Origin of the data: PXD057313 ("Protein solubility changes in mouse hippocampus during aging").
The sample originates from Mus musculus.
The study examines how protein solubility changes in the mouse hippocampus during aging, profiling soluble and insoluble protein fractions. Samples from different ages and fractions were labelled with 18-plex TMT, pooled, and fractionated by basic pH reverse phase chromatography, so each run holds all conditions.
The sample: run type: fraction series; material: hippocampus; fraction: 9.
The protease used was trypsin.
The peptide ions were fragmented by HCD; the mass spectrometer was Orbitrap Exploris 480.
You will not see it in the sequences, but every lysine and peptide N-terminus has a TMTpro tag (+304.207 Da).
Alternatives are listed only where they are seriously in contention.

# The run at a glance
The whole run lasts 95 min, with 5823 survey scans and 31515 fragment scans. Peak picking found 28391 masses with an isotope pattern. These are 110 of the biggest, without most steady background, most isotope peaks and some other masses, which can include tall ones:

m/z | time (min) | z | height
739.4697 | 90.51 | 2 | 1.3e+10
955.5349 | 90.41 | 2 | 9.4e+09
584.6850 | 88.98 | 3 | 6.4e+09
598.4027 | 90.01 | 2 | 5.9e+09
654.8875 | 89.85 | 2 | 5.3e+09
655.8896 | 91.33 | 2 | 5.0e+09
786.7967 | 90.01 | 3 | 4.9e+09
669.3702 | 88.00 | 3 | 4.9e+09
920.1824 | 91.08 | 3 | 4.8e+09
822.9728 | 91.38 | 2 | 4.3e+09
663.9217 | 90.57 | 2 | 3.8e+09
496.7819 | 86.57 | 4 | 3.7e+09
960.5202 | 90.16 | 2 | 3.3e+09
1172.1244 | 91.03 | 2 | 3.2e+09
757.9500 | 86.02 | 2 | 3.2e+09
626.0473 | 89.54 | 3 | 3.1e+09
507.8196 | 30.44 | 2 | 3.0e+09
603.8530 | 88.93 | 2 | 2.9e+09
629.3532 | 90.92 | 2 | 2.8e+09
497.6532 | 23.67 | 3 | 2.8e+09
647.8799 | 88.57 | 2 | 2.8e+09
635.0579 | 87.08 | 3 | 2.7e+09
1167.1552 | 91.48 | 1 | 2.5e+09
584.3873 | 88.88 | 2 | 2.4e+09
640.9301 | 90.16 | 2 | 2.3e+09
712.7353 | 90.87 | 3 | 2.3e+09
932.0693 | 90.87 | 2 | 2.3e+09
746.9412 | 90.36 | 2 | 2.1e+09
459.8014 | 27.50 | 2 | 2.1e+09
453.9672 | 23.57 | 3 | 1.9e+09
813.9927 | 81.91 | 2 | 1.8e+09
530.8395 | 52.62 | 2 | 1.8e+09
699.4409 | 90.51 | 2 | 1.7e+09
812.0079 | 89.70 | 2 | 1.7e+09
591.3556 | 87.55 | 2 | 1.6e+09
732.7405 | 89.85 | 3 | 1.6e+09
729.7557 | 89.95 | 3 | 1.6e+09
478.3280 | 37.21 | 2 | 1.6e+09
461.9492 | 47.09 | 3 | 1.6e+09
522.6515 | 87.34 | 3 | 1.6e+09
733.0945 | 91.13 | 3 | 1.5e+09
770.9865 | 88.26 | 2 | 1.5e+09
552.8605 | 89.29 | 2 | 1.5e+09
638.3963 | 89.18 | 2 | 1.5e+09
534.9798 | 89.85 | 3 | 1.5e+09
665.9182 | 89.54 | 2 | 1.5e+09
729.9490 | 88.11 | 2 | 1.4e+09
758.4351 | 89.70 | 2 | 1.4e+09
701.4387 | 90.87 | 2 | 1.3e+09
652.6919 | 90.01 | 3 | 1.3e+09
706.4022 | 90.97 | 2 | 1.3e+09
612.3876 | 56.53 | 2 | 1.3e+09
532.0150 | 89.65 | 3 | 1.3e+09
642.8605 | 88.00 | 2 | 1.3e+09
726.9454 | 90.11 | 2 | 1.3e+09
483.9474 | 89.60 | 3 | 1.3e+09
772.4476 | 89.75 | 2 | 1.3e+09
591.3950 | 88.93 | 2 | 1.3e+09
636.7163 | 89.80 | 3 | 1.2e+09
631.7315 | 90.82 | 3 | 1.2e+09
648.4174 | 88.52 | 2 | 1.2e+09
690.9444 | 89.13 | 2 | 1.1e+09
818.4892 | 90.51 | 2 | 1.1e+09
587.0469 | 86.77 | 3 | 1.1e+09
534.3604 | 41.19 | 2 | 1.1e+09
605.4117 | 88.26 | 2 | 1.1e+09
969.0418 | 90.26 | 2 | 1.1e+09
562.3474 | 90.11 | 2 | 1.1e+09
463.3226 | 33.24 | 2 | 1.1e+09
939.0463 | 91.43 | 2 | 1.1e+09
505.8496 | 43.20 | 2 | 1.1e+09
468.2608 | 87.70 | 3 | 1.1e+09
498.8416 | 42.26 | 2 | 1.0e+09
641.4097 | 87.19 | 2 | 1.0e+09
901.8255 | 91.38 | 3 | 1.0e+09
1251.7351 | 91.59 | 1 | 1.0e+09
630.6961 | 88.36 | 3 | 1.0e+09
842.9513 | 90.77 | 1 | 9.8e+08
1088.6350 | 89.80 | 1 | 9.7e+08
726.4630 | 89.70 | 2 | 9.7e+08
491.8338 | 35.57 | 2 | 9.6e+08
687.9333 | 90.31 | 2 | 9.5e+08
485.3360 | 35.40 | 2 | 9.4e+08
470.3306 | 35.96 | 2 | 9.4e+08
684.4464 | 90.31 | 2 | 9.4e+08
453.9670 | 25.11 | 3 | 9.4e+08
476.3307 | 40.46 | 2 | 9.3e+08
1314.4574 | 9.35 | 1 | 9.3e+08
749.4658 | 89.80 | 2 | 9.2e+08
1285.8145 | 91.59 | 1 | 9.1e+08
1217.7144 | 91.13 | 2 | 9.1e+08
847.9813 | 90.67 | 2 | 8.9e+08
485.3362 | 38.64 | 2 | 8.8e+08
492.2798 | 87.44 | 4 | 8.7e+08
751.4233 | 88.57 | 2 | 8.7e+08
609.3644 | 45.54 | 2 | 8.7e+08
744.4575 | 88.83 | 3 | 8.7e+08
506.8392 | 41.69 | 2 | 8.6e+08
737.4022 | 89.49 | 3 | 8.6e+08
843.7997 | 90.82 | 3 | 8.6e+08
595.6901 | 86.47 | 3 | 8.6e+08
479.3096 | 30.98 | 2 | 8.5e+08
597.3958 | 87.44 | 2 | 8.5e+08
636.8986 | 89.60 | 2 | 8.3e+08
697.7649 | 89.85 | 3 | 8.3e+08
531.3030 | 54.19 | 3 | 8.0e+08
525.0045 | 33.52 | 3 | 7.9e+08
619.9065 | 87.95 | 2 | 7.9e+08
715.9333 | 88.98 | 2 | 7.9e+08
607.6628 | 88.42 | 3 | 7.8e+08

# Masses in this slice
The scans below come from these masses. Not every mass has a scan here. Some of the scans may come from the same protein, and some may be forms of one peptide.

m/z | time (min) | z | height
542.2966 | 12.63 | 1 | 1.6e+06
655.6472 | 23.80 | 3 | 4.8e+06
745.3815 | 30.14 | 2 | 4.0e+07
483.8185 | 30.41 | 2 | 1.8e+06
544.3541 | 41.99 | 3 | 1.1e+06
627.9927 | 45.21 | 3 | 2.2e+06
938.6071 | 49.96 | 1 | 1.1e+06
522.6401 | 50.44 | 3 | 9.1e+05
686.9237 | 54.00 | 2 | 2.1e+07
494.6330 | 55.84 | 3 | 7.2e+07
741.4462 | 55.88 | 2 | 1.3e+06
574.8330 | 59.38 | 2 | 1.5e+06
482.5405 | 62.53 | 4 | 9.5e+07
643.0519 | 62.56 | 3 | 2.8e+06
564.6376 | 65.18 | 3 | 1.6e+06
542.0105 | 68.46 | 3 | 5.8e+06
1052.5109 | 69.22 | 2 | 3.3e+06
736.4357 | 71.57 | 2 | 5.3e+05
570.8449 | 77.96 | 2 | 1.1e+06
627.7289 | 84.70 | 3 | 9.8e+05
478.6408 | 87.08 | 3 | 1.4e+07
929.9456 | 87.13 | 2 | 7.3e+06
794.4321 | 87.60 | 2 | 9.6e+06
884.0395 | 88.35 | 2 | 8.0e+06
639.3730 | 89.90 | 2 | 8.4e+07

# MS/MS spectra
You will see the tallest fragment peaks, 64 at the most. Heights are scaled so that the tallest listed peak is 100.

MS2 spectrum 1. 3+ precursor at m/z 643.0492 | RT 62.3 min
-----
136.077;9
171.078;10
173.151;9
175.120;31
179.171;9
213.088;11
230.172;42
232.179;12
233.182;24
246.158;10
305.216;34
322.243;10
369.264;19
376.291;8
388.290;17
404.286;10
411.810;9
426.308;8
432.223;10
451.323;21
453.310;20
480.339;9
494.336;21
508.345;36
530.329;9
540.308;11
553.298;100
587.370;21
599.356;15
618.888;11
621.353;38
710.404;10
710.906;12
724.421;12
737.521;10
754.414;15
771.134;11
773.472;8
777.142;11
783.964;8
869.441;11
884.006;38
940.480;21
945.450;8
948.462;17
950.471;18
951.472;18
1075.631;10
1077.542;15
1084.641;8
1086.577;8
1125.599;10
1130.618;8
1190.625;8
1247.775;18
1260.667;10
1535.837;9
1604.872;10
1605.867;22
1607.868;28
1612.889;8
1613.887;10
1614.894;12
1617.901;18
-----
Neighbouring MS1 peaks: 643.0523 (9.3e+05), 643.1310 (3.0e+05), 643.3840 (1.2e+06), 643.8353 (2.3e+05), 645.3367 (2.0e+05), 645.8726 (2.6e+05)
Candidate: KIHADMDGK [confident]
Source protein: PH and SEC7 domain-containing protein 3 (Psd3, Q2PFD7)
Identified fragments:
y2 508.345
whole tag 305.216
b3²⁺ 494.336
b5²⁺ 587.370
y6 940.480
y1 451.323
b1²⁺ 369.264
y4 754.414
y7 1077.542
b7²⁺+i 710.906
y5 869.441
b1 737.521
b7²⁺ 710.404
y8 1190.625

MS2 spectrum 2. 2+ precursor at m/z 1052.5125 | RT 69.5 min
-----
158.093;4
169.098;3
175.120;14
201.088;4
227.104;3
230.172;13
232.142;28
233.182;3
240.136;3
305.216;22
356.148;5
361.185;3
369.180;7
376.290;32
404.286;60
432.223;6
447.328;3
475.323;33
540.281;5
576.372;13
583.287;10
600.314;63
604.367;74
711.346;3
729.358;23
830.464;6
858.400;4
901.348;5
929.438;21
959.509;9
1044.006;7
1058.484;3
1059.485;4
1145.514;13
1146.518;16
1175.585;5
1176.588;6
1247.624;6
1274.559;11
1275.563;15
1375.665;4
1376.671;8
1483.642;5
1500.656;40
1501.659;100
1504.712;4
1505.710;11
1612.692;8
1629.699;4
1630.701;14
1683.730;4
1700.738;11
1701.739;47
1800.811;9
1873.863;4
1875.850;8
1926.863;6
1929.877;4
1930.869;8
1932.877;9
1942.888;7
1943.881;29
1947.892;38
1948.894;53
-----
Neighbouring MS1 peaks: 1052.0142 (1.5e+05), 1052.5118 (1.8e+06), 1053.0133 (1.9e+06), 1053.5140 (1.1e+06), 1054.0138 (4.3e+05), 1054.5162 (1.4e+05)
Candidate: VAEPEESEAEEPAAEGR [confident]
Source protein: Matrix-remodeling-associated protein 7 (Mxra7, Q9CZH7)
Identified fragments:
b3 604.367
y6 600.314
b1 404.286
y14 1500.656
b2 475.323
a1 376.290
y2 232.142
y7 729.358
whole tag 305.216
y9 929.438
y11+i 1146.518
y12+i 1275.563
y1 175.120
y11 1145.514
a3 576.372
y16 1700.738
y12 1274.559
y6-NH3 583.287
b6 959.509
p-NH3²⁺ 1044.006
int. EPAA 369.180
b5 830.464
y4 432.223
b8+i 1176.588
int. EPE 356.148
y14-NH3 1483.642
b8 1175.585
y8 858.400
b10 1375.665
int. AE 201.088
y10+i 1059.485
y1-NH3 158.093
y15 1629.699
b11 1504.712
int. PAA 240.136
int. PA 169.098
int. EP 227.104
y7-H2O 711.346
y3 361.185
a2 447.328
y10 1058.484

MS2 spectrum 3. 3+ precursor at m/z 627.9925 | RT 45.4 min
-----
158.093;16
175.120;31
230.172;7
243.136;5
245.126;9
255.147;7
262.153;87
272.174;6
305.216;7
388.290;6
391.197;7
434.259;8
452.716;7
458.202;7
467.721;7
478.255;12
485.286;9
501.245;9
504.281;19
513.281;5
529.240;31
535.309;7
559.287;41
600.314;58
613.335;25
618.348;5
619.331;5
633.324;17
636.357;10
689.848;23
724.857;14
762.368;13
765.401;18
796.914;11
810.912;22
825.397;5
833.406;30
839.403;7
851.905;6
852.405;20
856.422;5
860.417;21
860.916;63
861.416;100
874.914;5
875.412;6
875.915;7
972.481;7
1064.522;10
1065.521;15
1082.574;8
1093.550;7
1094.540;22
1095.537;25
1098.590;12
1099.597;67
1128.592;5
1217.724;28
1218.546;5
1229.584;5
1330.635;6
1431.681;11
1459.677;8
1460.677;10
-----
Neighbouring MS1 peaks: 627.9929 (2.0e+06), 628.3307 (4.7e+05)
Candidate: ETTEQRAEELESR [confident]
Source protein: Liprin-alpha-3 (Ppfia3, P60469)
Identified fragments:
y2 262.153
y9²⁺ 559.287
y1 175.120
y7 833.406
b9²⁺ 689.848
b11²⁺ 810.912
y4 504.281
b4 765.401
y5 633.324
y1-NH3 158.093
y12²⁺ 724.857
y6 762.368
y12-NH3 1431.681
b3 636.357
y2-NH3 245.126
b1 434.259
y8-NH3 972.481
whole tag 305.216
y3 391.197
b2 535.309
y11-NH3 1330.635
b3-H2O 618.348
y10-NH3 1229.584

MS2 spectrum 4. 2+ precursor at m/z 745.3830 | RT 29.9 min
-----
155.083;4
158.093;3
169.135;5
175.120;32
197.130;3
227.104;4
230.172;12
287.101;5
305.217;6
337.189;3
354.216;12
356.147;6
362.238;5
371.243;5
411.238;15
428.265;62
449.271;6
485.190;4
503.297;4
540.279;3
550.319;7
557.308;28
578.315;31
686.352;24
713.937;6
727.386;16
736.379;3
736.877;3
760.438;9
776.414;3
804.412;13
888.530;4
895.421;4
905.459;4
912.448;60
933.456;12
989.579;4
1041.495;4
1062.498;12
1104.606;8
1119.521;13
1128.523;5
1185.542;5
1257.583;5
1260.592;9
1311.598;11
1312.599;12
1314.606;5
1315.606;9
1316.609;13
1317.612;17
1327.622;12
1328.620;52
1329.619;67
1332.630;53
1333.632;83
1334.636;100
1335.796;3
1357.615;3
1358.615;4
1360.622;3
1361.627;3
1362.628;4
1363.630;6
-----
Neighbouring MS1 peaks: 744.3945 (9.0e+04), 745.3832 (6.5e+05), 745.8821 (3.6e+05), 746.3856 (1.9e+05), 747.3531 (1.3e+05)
Candidate: GSEPEEEGPVR [confident]
Source protein: Phosphatidylinositol 5-phosphate 4-kinase type-2 gamma (Pip4k2c, Q91XU3)
Identified fragments:
y4 428.265
y8 912.448
y1 175.120
b3 578.315
y5 557.308
y6 686.352
y4-NH3 411.238
b8 1119.521
b5 804.412
b7 1062.498
b6 933.456
y3-NH3 354.216
a3 550.319
whole tag 305.217
int. EPE 356.147
b2 449.271
y10 1128.523
y3 371.243
b1 362.238
int. EPEE 485.190
y9 1041.495
y8-NH3 895.421
a6 905.459
y5-NH3 540.279
p-H2O²⁺+i 736.877
p-H2O²⁺ 736.379
y1-NH3 158.093
a5 776.414

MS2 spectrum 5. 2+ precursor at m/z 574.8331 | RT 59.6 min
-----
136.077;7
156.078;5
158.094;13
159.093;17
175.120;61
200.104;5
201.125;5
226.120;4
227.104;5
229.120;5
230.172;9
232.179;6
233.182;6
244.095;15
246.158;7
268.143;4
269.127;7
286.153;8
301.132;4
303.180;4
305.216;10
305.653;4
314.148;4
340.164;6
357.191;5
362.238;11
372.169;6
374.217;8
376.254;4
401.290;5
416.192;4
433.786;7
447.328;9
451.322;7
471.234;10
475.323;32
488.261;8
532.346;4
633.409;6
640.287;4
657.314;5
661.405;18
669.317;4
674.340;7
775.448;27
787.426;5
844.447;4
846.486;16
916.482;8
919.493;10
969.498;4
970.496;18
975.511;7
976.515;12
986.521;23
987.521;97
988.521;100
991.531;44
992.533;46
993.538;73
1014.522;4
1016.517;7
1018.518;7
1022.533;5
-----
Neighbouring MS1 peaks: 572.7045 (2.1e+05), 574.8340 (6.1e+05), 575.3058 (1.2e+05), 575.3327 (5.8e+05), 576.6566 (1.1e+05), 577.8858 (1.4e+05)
Candidate: GLWNAQR [confident]
Source protein: HECT domain E3 ubiquitin protein ligase 4 (Hectd4, E9Q2E4)
Identified fragments:
y1 175.120
b2 475.323
b4 775.448
b3 661.405
imm. W 159.093
b5 846.486
y1-NH3 158.094
b1 362.238
y4-NH3 471.234
whole tag 305.216
a2 447.328
y3 374.217
y4 488.261
y2-NH3 286.153
y5 674.340
int. WNA 372.169
a3 633.409
y3-NH3 357.191
y5-NH3 657.314
y6 787.426
y2 303.180
int. NAQ 314.148

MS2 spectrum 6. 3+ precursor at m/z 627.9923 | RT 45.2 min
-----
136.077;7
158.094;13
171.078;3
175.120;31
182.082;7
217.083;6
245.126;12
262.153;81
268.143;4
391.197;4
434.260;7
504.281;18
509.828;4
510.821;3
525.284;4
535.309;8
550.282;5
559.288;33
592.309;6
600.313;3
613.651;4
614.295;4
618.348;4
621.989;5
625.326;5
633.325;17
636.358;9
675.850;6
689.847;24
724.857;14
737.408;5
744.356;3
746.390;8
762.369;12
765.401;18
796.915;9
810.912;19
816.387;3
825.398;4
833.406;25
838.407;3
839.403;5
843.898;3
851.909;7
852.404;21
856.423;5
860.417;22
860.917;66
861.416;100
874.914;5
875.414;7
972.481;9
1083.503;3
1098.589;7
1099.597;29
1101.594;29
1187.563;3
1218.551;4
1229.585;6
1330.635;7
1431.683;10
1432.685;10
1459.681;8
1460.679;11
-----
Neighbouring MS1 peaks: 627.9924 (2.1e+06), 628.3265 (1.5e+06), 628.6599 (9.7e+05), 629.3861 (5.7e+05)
Same precursor as scan 3 and at about the same time. The peaks in common include scan 3's y2, y3, y4, y5, y6, y7, y9²⁺ and y12²⁺.
Candidate: ETTEQRAEELESR [confident]
Source protein: Liprin-alpha-3 (Ppfia3, P60469)
Identified fragments:
y2 262.153
y9²⁺ 559.288
y1 175.120
y7 833.406
b9²⁺ 689.847
b11²⁺ 810.912
y4 504.281
b4 765.401
y5 633.325
y12²⁺ 724.857
y1-NH3 158.094
y6 762.369
y2-NH3 245.126
y12-NH3+i 1432.685
y12-NH3 1431.683
b3 636.358
y8-NH3 972.481
b2 535.309
b10²⁺ 746.390
y11-NH3 1330.635
b1 434.260
int. ES 217.083
y10-NH3 1229.585
y9-H2O²⁺ 550.282
p-H2O³⁺ 621.989
a4 737.408
b8²⁺ 625.326
y3 391.197
b3-H2O 618.348
b6²⁺ 525.284
y6-H2O 744.356
y7-NH3 816.387

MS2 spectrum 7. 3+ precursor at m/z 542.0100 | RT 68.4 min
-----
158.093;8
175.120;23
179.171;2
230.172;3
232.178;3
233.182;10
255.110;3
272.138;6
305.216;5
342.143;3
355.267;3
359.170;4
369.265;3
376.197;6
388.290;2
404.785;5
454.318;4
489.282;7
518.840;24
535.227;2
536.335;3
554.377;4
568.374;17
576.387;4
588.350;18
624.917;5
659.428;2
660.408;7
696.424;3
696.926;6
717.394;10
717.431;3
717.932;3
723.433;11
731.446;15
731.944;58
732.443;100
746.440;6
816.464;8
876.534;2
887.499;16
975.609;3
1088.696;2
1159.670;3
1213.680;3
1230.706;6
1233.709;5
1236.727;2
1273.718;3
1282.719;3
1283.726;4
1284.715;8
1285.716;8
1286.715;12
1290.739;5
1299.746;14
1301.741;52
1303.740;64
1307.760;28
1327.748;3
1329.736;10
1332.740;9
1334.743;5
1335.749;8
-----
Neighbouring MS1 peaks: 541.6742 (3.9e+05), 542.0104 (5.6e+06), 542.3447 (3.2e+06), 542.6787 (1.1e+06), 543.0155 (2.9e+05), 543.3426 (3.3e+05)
Candidate: KAVEVISNR [confident]
Source protein: Ribosomal L1 domain-containing protein 1 (Rsl1d1, Q8BVY0)
Identified fragments:
b4²⁺ 518.840
y1 175.120
y5 588.350
b5²⁺ 568.374
y8 887.499
y6 717.394
y7 816.464
y1-NH3 158.093
y4 489.282
y2-NH3 272.138
y3 376.197
b2²⁺ 404.785
whole tag 305.216
b6²⁺ 624.917
b3²⁺ 454.318
y3-NH3 359.170
p-NH3³⁺ 536.335
b1²⁺ 369.265
b7-H2O²⁺ 659.428

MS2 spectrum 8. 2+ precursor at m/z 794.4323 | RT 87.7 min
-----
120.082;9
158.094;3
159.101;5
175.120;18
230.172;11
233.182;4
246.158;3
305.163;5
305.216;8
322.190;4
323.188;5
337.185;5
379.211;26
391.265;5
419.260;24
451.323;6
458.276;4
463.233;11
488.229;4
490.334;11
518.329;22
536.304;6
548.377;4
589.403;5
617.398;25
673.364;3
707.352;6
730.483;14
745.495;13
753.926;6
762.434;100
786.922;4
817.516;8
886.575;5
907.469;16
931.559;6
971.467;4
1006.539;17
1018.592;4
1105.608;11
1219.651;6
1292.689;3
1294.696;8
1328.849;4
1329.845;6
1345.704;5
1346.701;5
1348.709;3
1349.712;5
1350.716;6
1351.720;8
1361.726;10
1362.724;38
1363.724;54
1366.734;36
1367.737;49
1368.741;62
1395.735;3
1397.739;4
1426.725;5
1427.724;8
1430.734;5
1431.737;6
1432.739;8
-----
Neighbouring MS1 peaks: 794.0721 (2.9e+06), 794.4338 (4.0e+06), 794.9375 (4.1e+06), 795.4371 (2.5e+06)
Candidate: NVVLSGGSTM(+15.99)FR [confident]
Source protein: Actin-related protein 3B (Actr3b, Q641P0)
Identified fragments:
p-CH4SO²⁺ 762.434
b3 617.398
b1 419.260
b2 518.329
y1 175.120
y10-CH4SO 1006.539
y9-CH4SO 907.469
b4 730.483
a2 490.334
y11-CH4SO 1105.608
imm. F 120.082
b5 817.516
whole tag 305.216
y7-CH4SO 707.352
b7 931.559
a3 589.403
y2-NH3 305.163
a1 391.265
y2 322.190
y9 971.467
b8 1018.592
b11-H2O 1395.735
y1-NH3 158.094

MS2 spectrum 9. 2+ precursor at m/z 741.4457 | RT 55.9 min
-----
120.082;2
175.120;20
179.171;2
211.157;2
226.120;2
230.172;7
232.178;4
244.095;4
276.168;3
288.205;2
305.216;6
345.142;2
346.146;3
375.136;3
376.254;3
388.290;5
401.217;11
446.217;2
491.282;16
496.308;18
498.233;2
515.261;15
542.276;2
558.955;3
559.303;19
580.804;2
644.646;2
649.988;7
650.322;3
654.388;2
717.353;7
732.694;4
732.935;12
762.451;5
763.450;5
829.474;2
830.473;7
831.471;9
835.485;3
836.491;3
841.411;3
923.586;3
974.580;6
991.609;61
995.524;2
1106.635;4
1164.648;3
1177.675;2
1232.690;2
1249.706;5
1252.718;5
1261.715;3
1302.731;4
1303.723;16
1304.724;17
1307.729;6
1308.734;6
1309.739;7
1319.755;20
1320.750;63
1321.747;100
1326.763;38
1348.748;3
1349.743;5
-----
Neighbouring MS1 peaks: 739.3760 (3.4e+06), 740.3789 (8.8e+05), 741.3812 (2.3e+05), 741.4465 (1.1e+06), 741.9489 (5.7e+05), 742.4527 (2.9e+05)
Candidate: ADKPWTR [fairly confident]
Source protein: Isoform 3 of Phosphatase and actin regulator 1 (Phactr1, Q2M3X8-3) (or a close relative)
Identified fragments:
y5 991.609
y1 175.120
y4 559.303
y5²⁺ 496.308
b2 491.282
p-NH3²⁺ 732.935
int. DKPW 831.471
whole tag 305.216
y5-NH3 974.580
y6 1106.635
b3 923.586
b1 376.254
y2 276.168
y4-NH3 542.276
b6²⁺ 654.388

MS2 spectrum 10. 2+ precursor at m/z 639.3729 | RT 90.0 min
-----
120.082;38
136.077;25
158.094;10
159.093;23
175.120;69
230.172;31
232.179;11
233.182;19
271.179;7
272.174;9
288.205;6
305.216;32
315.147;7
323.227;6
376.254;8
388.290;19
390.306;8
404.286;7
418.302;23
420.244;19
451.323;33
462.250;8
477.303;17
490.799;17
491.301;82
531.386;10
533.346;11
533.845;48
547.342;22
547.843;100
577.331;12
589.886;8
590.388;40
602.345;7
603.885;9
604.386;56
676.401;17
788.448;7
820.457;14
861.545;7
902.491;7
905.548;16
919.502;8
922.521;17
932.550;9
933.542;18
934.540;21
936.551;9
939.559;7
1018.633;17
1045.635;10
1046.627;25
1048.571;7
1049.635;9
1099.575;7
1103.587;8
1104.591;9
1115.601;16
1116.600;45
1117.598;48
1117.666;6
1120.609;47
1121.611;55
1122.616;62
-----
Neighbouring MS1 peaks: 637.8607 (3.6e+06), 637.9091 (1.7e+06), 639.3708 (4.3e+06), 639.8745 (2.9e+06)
Candidate: ANSVWGALR [fairly confident]
Source protein: Beta-hexosaminidase subunit beta (Hexb, P20060)
Identified fragments:
y1 175.120
whole tag 305.216
imm. W 159.093
b4 676.401
b3 577.331
y1-NH3 158.094
b1 376.254
b6 919.502
y8 902.491
y2-NH3 271.179
y5 602.345
y7 788.448
y2 288.205

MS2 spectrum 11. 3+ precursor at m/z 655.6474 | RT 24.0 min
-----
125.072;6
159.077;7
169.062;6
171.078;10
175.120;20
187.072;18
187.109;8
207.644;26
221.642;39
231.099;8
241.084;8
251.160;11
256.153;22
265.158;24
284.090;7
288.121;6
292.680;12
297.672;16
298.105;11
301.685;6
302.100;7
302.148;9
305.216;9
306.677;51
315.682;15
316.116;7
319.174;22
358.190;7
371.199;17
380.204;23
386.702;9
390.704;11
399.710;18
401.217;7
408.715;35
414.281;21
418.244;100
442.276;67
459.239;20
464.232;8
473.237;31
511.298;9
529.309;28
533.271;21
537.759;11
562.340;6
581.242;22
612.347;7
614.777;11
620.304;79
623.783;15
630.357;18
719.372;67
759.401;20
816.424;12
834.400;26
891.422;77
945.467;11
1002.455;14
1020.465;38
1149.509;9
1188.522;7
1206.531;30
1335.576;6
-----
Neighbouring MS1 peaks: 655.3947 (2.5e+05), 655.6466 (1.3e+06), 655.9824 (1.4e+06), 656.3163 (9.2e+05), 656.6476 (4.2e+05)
Candidate: HSTEGEEGDVSDVGSR [confident]
Source protein: F-box only protein 41 (Fbxo41, Q6NS60)
Identified fragments:
y4 418.244
y6 620.304
y9 891.422
y7 719.372
b1 442.276
b3-H2O²⁺ 306.677
b1²⁺ 221.642
y10 1020.465
b5²⁺ 408.715
b6²⁺ 473.237
y12 1206.531
b2 529.309
y8 834.400
b2²⁺ 265.158
b4²⁺ 380.204
b2-H2O²⁺ 256.153
y3 319.174
a1 414.281
y5 533.271
b4 759.401
y1 175.120
b3 630.357
b5-H2O²⁺ 399.710
int. EG 187.072
b4-H2O²⁺ 371.199
b9²⁺ 623.783
b3²⁺ 315.682
y10-H2O 1002.455
b5 816.424
b7²⁺ 537.759
b6 945.467
int. EGE-H2O 298.105
b9-H2O²⁺ 614.777
y3-NH3 302.148
whole tag 305.216
y11 1149.509
b2-H2O 511.298
int. VS 187.109
b6-H2O²⁺ 464.232
int. TE 231.099
int. EGE 316.116
y4-NH3 401.217
b3-H2O 612.347
int. EG-CO 159.077
int. EGD-H2O 284.090
int. EGD 302.100
y12-H2O 1188.522
y13 1335.576
int. TEG 288.121
int. EG-H2O 169.062

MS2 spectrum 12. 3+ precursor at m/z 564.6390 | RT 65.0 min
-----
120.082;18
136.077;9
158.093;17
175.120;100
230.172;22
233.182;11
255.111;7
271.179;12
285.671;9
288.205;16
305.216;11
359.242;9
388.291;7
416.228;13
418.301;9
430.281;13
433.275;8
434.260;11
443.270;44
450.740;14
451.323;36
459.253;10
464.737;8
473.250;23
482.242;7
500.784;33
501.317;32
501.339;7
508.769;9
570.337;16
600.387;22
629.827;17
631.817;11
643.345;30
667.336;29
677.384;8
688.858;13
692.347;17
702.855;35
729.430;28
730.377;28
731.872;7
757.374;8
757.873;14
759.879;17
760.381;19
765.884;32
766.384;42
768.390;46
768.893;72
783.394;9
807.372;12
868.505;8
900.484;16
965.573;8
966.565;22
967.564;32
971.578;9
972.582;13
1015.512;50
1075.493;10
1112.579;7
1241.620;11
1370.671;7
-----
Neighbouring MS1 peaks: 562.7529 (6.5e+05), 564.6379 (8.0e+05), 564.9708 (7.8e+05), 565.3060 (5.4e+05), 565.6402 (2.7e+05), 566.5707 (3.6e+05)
Candidate: EEEDREVAAAIR [confident]
Source protein: E3 ubiquitin-protein ligase ZNF598 (Znf598, Q80YR4)
Identified fragments:
y1 175.120
y8²⁺ 443.270
b10²⁺ 702.855
y9²⁺ 500.784
y5 501.317
b9²⁺ 667.336
y7 729.430
y6 600.387
b3 692.347
y1-NH3 158.093
y11²⁺ 629.827
y2 288.205
y4 430.281
y2-NH3 271.179
b4 807.372
b8²⁺ 631.817
y11-NH3 1241.620
b1 434.260
whole tag 305.216
b6-NH3 1075.493
y3 359.242
y8-NH3 868.505
y10-NH3 1112.579
b5²⁺ 482.242

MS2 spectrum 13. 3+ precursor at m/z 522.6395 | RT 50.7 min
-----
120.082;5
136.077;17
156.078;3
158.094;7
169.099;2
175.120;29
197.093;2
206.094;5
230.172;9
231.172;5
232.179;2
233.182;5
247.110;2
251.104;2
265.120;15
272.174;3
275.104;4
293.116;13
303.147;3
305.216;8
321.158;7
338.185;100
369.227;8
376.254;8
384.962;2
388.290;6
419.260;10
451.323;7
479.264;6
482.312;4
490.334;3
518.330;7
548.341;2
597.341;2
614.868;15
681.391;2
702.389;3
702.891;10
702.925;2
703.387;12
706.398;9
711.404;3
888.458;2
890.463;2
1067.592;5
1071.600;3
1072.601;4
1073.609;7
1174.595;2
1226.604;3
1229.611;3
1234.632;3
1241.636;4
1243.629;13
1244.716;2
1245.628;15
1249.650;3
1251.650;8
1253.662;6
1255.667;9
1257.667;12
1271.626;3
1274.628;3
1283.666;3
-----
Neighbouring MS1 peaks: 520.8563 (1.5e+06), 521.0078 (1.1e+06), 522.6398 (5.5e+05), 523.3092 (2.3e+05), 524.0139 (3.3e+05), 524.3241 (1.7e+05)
Candidate: NVYKDYR [fairly confident]
Source protein: Dynamin-1 (Dnm1, P39053) (or a close relative)
Identified fragments:
y2 338.185
y1 175.120
imm. Y 136.077
b5²⁺ 614.868
b1 419.260
whole tag 305.216
y1-NH3 158.094
b2 518.330
y2-NH3 321.158
int. YKD 711.404
a2 490.334
int. KD 548.341
b3 681.391

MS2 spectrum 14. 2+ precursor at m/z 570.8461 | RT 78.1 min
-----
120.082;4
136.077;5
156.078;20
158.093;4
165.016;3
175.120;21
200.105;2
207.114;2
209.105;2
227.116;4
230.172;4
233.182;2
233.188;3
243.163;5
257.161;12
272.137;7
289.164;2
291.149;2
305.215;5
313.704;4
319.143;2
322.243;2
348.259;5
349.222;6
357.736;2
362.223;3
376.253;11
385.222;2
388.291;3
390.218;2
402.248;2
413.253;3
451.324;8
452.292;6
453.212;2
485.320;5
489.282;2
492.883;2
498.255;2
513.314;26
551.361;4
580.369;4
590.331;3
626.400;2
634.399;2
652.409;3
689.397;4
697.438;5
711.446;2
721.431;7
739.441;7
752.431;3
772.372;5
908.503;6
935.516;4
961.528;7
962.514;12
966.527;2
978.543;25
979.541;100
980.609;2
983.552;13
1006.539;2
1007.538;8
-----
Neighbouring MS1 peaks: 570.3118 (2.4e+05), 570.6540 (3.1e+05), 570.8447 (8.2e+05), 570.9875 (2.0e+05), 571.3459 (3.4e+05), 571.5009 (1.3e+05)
Candidate: FVTSINR [fairly confident]
Source protein: Cell adhesion molecule CEACAM10 (Ceacam10, Q61400)
Identified fragments:
y1 175.120
b4-H2O 721.431
b4 739.441
y2-NH3 272.137
b1 452.292
whole tag 305.215
y6 689.397
imm. F 120.082
b2 551.361
y1-NH3 158.093
b3 652.409
y5 590.331
y3 402.248
y3-NH3 385.222
y4 489.282
a4 711.446
y2 289.164
b3-H2O 634.399

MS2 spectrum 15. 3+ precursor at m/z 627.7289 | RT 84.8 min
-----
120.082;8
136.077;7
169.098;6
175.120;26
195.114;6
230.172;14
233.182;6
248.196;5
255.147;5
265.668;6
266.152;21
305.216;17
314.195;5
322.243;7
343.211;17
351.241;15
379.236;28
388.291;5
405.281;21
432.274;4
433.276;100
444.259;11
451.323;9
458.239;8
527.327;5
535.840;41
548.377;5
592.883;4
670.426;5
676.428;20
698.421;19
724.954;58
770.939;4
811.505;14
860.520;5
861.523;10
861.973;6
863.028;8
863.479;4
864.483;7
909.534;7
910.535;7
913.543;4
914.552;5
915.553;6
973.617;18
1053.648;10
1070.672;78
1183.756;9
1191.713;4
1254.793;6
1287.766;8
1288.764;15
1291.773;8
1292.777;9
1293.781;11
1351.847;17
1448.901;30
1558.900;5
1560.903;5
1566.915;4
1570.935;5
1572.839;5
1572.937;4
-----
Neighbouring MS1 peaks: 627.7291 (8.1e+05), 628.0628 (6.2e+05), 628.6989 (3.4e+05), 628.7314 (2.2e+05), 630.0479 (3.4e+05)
Candidate: QPPALPPKPTAR [confident]
Source protein: Isoform 3 of Phosphatase and actin regulator 1 (Phactr1, Q2M3X8-3)
Identified fragments:
b1 433.276
y7 1070.672
y11²⁺ 724.954
y7²⁺ 535.840
y11 1448.901
int. PPAL 379.236
y1 175.120
int. PPA 266.152
a1 405.281
y10²⁺ 676.428
b4 698.421
y6 973.617
whole tag 305.216
y10 1351.847
b5 811.505
y4 444.259
y7-NH3 1053.648
y8 1183.756
y9 1254.793
int. PA 169.098
int. PP 195.114
a4 670.426
y7-NH3²⁺ 527.327

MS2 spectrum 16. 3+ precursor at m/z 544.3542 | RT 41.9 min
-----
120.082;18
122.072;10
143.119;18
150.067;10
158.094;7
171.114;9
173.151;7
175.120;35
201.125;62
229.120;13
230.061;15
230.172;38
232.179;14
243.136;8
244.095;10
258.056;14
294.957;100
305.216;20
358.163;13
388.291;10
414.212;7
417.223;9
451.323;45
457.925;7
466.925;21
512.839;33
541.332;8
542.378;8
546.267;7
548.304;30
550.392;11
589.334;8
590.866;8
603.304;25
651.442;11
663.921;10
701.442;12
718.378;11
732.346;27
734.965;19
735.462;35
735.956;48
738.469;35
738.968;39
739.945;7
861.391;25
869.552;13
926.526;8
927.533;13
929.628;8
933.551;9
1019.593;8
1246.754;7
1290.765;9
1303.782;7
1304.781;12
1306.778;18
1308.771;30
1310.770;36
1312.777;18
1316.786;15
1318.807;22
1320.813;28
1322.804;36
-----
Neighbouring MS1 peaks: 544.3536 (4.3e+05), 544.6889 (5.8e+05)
Candidate: GADKTVK [fairly confident]
Source protein: Myotrophin (Mtpn, P62774)
Identified fragments:
y1 451.323
b3 548.304
whole tag 305.216
y3 651.442
y2 550.392
y4²⁺ 542.378
b6²⁺ 590.866
b5²⁺ 541.332

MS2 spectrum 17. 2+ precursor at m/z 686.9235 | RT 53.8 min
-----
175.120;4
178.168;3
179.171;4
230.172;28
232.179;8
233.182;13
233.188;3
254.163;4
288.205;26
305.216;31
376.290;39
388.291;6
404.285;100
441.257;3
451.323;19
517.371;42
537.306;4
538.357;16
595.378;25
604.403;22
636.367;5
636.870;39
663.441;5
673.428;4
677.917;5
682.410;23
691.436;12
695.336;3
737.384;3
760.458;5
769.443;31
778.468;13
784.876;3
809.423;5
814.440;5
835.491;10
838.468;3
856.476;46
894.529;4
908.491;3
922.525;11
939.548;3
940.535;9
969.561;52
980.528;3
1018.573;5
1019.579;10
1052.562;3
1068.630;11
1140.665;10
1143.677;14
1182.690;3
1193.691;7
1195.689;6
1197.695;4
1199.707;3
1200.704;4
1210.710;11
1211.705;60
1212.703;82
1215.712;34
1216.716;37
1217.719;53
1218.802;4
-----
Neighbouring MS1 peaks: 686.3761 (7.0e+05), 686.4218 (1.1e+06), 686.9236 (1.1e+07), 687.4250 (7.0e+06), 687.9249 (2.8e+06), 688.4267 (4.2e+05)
Candidate: VISSSGSK [confident]
Source protein: Microtubule-actin cross-linking factor 1, isoforms 1/2/3/4 (Macf1, Q9QXZ0)
Identified fragments:
b1 404.285
y7 969.561
y6 856.476
b2 517.371
a1 376.290
whole tag 305.216
y5 769.443
y3 595.378
y4 682.410
b3 604.403
y1 451.323
y2 538.357
b5 778.468
b4 691.436
b7 922.525
b6 835.491
p-H2O²⁺ 677.917
a4 663.441
b5-H2O 760.458
b4-H2O 673.428
a7 894.529
y6-H2O 838.468

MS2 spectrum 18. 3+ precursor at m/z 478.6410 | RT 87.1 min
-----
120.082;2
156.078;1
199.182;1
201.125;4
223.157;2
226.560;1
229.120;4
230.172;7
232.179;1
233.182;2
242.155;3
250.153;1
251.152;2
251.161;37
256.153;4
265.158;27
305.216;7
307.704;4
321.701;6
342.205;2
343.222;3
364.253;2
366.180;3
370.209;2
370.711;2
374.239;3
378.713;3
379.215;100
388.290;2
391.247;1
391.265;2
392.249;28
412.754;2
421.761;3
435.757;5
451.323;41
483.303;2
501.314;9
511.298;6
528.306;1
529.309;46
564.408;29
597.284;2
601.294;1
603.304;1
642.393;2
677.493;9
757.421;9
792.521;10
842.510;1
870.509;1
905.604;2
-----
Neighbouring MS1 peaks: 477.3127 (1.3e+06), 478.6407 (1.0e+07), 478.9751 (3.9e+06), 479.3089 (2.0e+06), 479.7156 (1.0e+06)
Candidate: SHLDLLK [leaning]; or SHLDLIK [doubtful]
Source protein: Brefeldin A-inhibited guanine nucleotide-exchange protein 3 (Arfgef3, Q3UGY8) (or a close relative)
Identified fragments, assuming the first:
b4²⁺ 379.215
b2 529.309
y1 451.323
y2 564.408
b1 392.249
b2²⁺ 265.158
y4 792.521
a2 501.314
b4 757.421
y3 677.493
whole tag 305.216
b2-H2O 511.298
b3²⁺ 321.701
b5²⁺ 435.757
int. LD 229.120
int. LD-CO 201.125
b2-H2O²⁺ 256.153
int. HLD 366.180
a1 364.253
b3 642.393
int. HL 251.152
y5 905.604
b4-H2O²⁺ 370.209
int. HL-CO 223.157
int. LDL 342.205
b5 870.509
a5 842.510

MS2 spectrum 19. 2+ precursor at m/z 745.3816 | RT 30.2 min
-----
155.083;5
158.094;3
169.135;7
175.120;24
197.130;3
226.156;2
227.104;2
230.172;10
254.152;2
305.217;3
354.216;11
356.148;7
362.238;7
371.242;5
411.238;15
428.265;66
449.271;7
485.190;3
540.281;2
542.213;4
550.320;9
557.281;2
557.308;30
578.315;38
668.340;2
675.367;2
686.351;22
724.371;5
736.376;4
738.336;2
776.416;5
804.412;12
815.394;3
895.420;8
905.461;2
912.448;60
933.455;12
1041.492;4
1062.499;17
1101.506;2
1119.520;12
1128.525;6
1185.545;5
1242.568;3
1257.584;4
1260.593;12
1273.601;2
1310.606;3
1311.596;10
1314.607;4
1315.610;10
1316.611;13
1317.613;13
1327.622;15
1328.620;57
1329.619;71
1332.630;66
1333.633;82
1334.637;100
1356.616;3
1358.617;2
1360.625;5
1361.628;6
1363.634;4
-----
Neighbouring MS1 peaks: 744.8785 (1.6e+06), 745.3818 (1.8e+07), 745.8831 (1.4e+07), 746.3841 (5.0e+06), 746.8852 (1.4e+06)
The same precursor as scan 4 and at about the same time. The peaks in common include that scan's y1, y3, y4, y5, y6, y8, y9 and y10.
Candidate: GSEPEEEGPVR [confident]
Source protein: Phosphatidylinositol 5-phosphate 4-kinase type-2 gamma (Pip4k2c, Q91XU3)
Identified fragments:
y4 428.265
y8 912.448
b3 578.315
y5 557.308
y1 175.120
y6 686.351
b7 1062.499
y4-NH3 411.238
b6 933.455
b5 804.412
b8 1119.520
y3-NH3 354.216
a3 550.320
y8-NH3 895.420
b2 449.271
int. EPE 356.148
b1 362.238
int. PV-CO 169.135
y10 1128.525
y3 371.242
int. GP 155.083
a5 776.416
y9 1041.492
p-H2O²⁺ 736.376
int. PEEEG 542.213
int. PV 197.130
int. EPEE 485.190
whole tag 305.217
y7 815.394
y1-NH3 158.094
b4 675.367
int. EP 227.104
int. GPV 254.152
a6 905.461
b8-H2O 1101.506
y6-H2O 668.340
y5-NH3 540.281

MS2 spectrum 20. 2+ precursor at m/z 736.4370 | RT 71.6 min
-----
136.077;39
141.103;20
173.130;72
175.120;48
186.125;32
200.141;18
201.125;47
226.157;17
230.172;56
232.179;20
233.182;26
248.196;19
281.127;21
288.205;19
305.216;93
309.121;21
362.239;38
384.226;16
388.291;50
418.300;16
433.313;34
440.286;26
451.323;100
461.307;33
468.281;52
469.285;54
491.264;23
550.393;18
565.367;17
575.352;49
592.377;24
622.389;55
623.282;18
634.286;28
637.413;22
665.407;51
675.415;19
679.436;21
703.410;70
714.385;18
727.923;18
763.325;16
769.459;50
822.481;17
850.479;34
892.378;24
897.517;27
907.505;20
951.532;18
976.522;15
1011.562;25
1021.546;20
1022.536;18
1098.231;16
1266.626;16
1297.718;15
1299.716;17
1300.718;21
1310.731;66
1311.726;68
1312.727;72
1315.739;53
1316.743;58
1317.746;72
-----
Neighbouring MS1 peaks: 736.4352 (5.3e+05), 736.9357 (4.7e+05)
Candidate: GVNQFGNK [confident]
Source protein: Cleavage and polyadenylation specificity factor subunit 5 (Nudt21, Q9CQF3)
Identified fragments:
y1 451.323
whole tag 305.216
b4 703.410
y3 622.389
y4 769.459
b3 575.352
b1 362.239
b5 850.479
a2 433.313
b2 461.307
y5 897.517
y6 1011.562
b6 907.505
b7 1021.546
a4 675.415
p-NH3²⁺ 727.923
y2 565.367
a5 822.481

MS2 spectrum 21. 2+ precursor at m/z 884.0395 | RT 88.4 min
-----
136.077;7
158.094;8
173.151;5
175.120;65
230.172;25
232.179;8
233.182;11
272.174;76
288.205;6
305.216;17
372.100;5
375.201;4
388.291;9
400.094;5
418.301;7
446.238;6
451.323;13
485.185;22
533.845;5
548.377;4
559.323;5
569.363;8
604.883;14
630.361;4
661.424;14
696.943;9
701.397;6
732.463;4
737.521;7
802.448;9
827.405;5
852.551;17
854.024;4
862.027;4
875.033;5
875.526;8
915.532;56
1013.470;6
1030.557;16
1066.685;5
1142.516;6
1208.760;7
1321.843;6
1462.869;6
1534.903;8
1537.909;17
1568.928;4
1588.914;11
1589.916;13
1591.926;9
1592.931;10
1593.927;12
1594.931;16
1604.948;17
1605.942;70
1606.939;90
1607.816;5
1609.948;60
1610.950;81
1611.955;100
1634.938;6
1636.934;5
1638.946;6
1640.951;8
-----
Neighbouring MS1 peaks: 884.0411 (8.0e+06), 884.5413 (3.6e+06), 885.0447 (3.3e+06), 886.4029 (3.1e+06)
Candidate: KDITAALAAER [confident]
Source protein: Dynamin-1 (Dnm1, P39053)
Identified fragments:
y1 175.120
y9 915.532
b2 852.551
whole tag 305.216
y10 1030.557
b6²⁺ 604.883
b7²⁺ 661.424
b8²⁺ 696.943
y8 802.448
b5²⁺ 569.363
p-NH3²⁺ 875.526
y1-NH3 158.094
b1 737.521
b6 1208.760
y7 701.397
y4 446.238
b7 1321.843
p-H2O²⁺ 875.033
b4 1066.685
y5 559.323
y3 375.201
y6 630.361
b9²⁺ 732.463

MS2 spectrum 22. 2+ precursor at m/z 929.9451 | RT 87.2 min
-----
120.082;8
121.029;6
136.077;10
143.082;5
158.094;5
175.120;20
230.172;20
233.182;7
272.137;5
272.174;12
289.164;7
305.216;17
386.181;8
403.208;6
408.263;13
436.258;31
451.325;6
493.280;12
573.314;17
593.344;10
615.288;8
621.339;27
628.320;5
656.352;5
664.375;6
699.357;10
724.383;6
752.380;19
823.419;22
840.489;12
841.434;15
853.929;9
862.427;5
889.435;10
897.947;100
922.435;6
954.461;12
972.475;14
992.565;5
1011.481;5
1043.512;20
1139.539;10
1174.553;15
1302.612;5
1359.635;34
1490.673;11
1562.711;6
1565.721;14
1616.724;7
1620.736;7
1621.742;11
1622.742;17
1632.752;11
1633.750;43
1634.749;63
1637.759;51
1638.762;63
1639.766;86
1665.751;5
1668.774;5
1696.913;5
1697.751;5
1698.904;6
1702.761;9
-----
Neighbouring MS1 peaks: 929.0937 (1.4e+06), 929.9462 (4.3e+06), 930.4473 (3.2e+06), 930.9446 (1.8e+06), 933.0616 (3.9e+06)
Candidate: MGQMAMGGAM(+15.99)GINNR [confident]
Source protein: Non-POU domain-containing octamer-binding protein (Nono, Q99K48)
Identified fragments:
p-CH4SO²⁺ 897.947
y14-CH4SO 1359.635
b1 436.258
b3 621.339
b5 823.419
y1 175.120
y11-CH4SO 1043.512
b4 752.380
whole tag 305.216
y5 573.314
y9-CH4SO 841.434
y12-CH4SO 1174.553
y10-CH4SO 972.475
a1 408.263
b2 493.280
b6 954.461
b9 1139.539
a3 593.344
y3-NH3 386.181
y2 289.164
y3 403.208
a4 724.383
y6-CH4SO 656.352
y13-CH4SO 1302.612
y2-NH3 272.137
y1-NH3 158.094
b7 1011.481

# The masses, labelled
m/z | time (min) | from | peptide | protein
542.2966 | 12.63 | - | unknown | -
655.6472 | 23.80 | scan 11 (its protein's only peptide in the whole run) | HSTEGEEGDVSDVGSR | Fbxo41 (rests on one peptide)
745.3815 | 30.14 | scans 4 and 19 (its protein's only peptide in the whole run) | GSEPEEEGPVR | Pip4k2c (rests on one peptide)
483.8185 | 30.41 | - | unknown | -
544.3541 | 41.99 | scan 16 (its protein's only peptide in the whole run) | GADKTVK | Mtpn (rests on one peptide)
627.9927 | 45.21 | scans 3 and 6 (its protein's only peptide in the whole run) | ETTEQRAEELESR | Ppfia3 (rests on one peptide)
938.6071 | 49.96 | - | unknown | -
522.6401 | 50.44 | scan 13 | NVYKDYR | Dnm1 (or a close relative)
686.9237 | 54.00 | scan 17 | VISSSGSK | Macf1
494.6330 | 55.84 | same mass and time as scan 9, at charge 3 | ADKPWTR | Phactr1 (or a close relative)
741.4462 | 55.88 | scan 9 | ADKPWTR | Phactr1 (or a close relative)
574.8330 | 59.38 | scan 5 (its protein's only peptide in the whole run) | GLWNAQR | Hectd4 (rests on one peptide)
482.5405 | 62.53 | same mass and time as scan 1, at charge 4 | KIHADMDGK | Psd3
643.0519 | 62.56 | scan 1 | KIHADMDGK | Psd3
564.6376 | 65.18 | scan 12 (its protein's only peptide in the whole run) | EEEDREVAAAIR | Znf598 (rests on one peptide)
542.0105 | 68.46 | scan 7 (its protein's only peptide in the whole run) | KAVEVISNR | Rsl1d1 (rests on one peptide)
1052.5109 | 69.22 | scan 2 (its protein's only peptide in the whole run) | VAEPEESEAEEPAAEGR | Mxra7 (rests on one peptide)
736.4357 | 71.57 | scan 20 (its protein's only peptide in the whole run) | GVNQFGNK | Nudt21 (rests on one peptide)
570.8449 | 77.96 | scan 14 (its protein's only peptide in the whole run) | FVTSINR | Ceacam10 (rests on one peptide)
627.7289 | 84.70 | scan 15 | QPPALPPKPTAR | Phactr1
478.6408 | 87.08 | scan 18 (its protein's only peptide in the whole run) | SHLDLLK (I or L uncertain) | Arfgef3 (or a close relative) (rests on one peptide)
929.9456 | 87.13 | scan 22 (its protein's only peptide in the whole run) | MGQMAMGGAM(+15.99)GINNR | Nono (rests on one peptide)
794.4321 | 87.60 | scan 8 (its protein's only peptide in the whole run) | NVVLSGGSTM(+15.99)FR | Actr3b (rests on one peptide)
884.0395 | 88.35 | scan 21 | KDITAALAAER | Dnm1
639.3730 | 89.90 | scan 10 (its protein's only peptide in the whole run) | ANSVWGALR | Hexb (rests on one peptide)

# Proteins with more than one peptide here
- Scans 9 and 15: 2 peptides of Isoform 3 of Phosphatase and actin regulator 1 (Phactr1, Q2M3X8-3). These scans cover residues 266-277 and 600-606 of its 642 residues. 1 of the peptides could also come from a close relative.
- Scans 13 and 21: 2 peptides of Dynamin-1 (Dnm1, P39053). These scans cover residues 246-256 and 595-601 of its 867 residues. 1 of the peptides could also come from a close relative.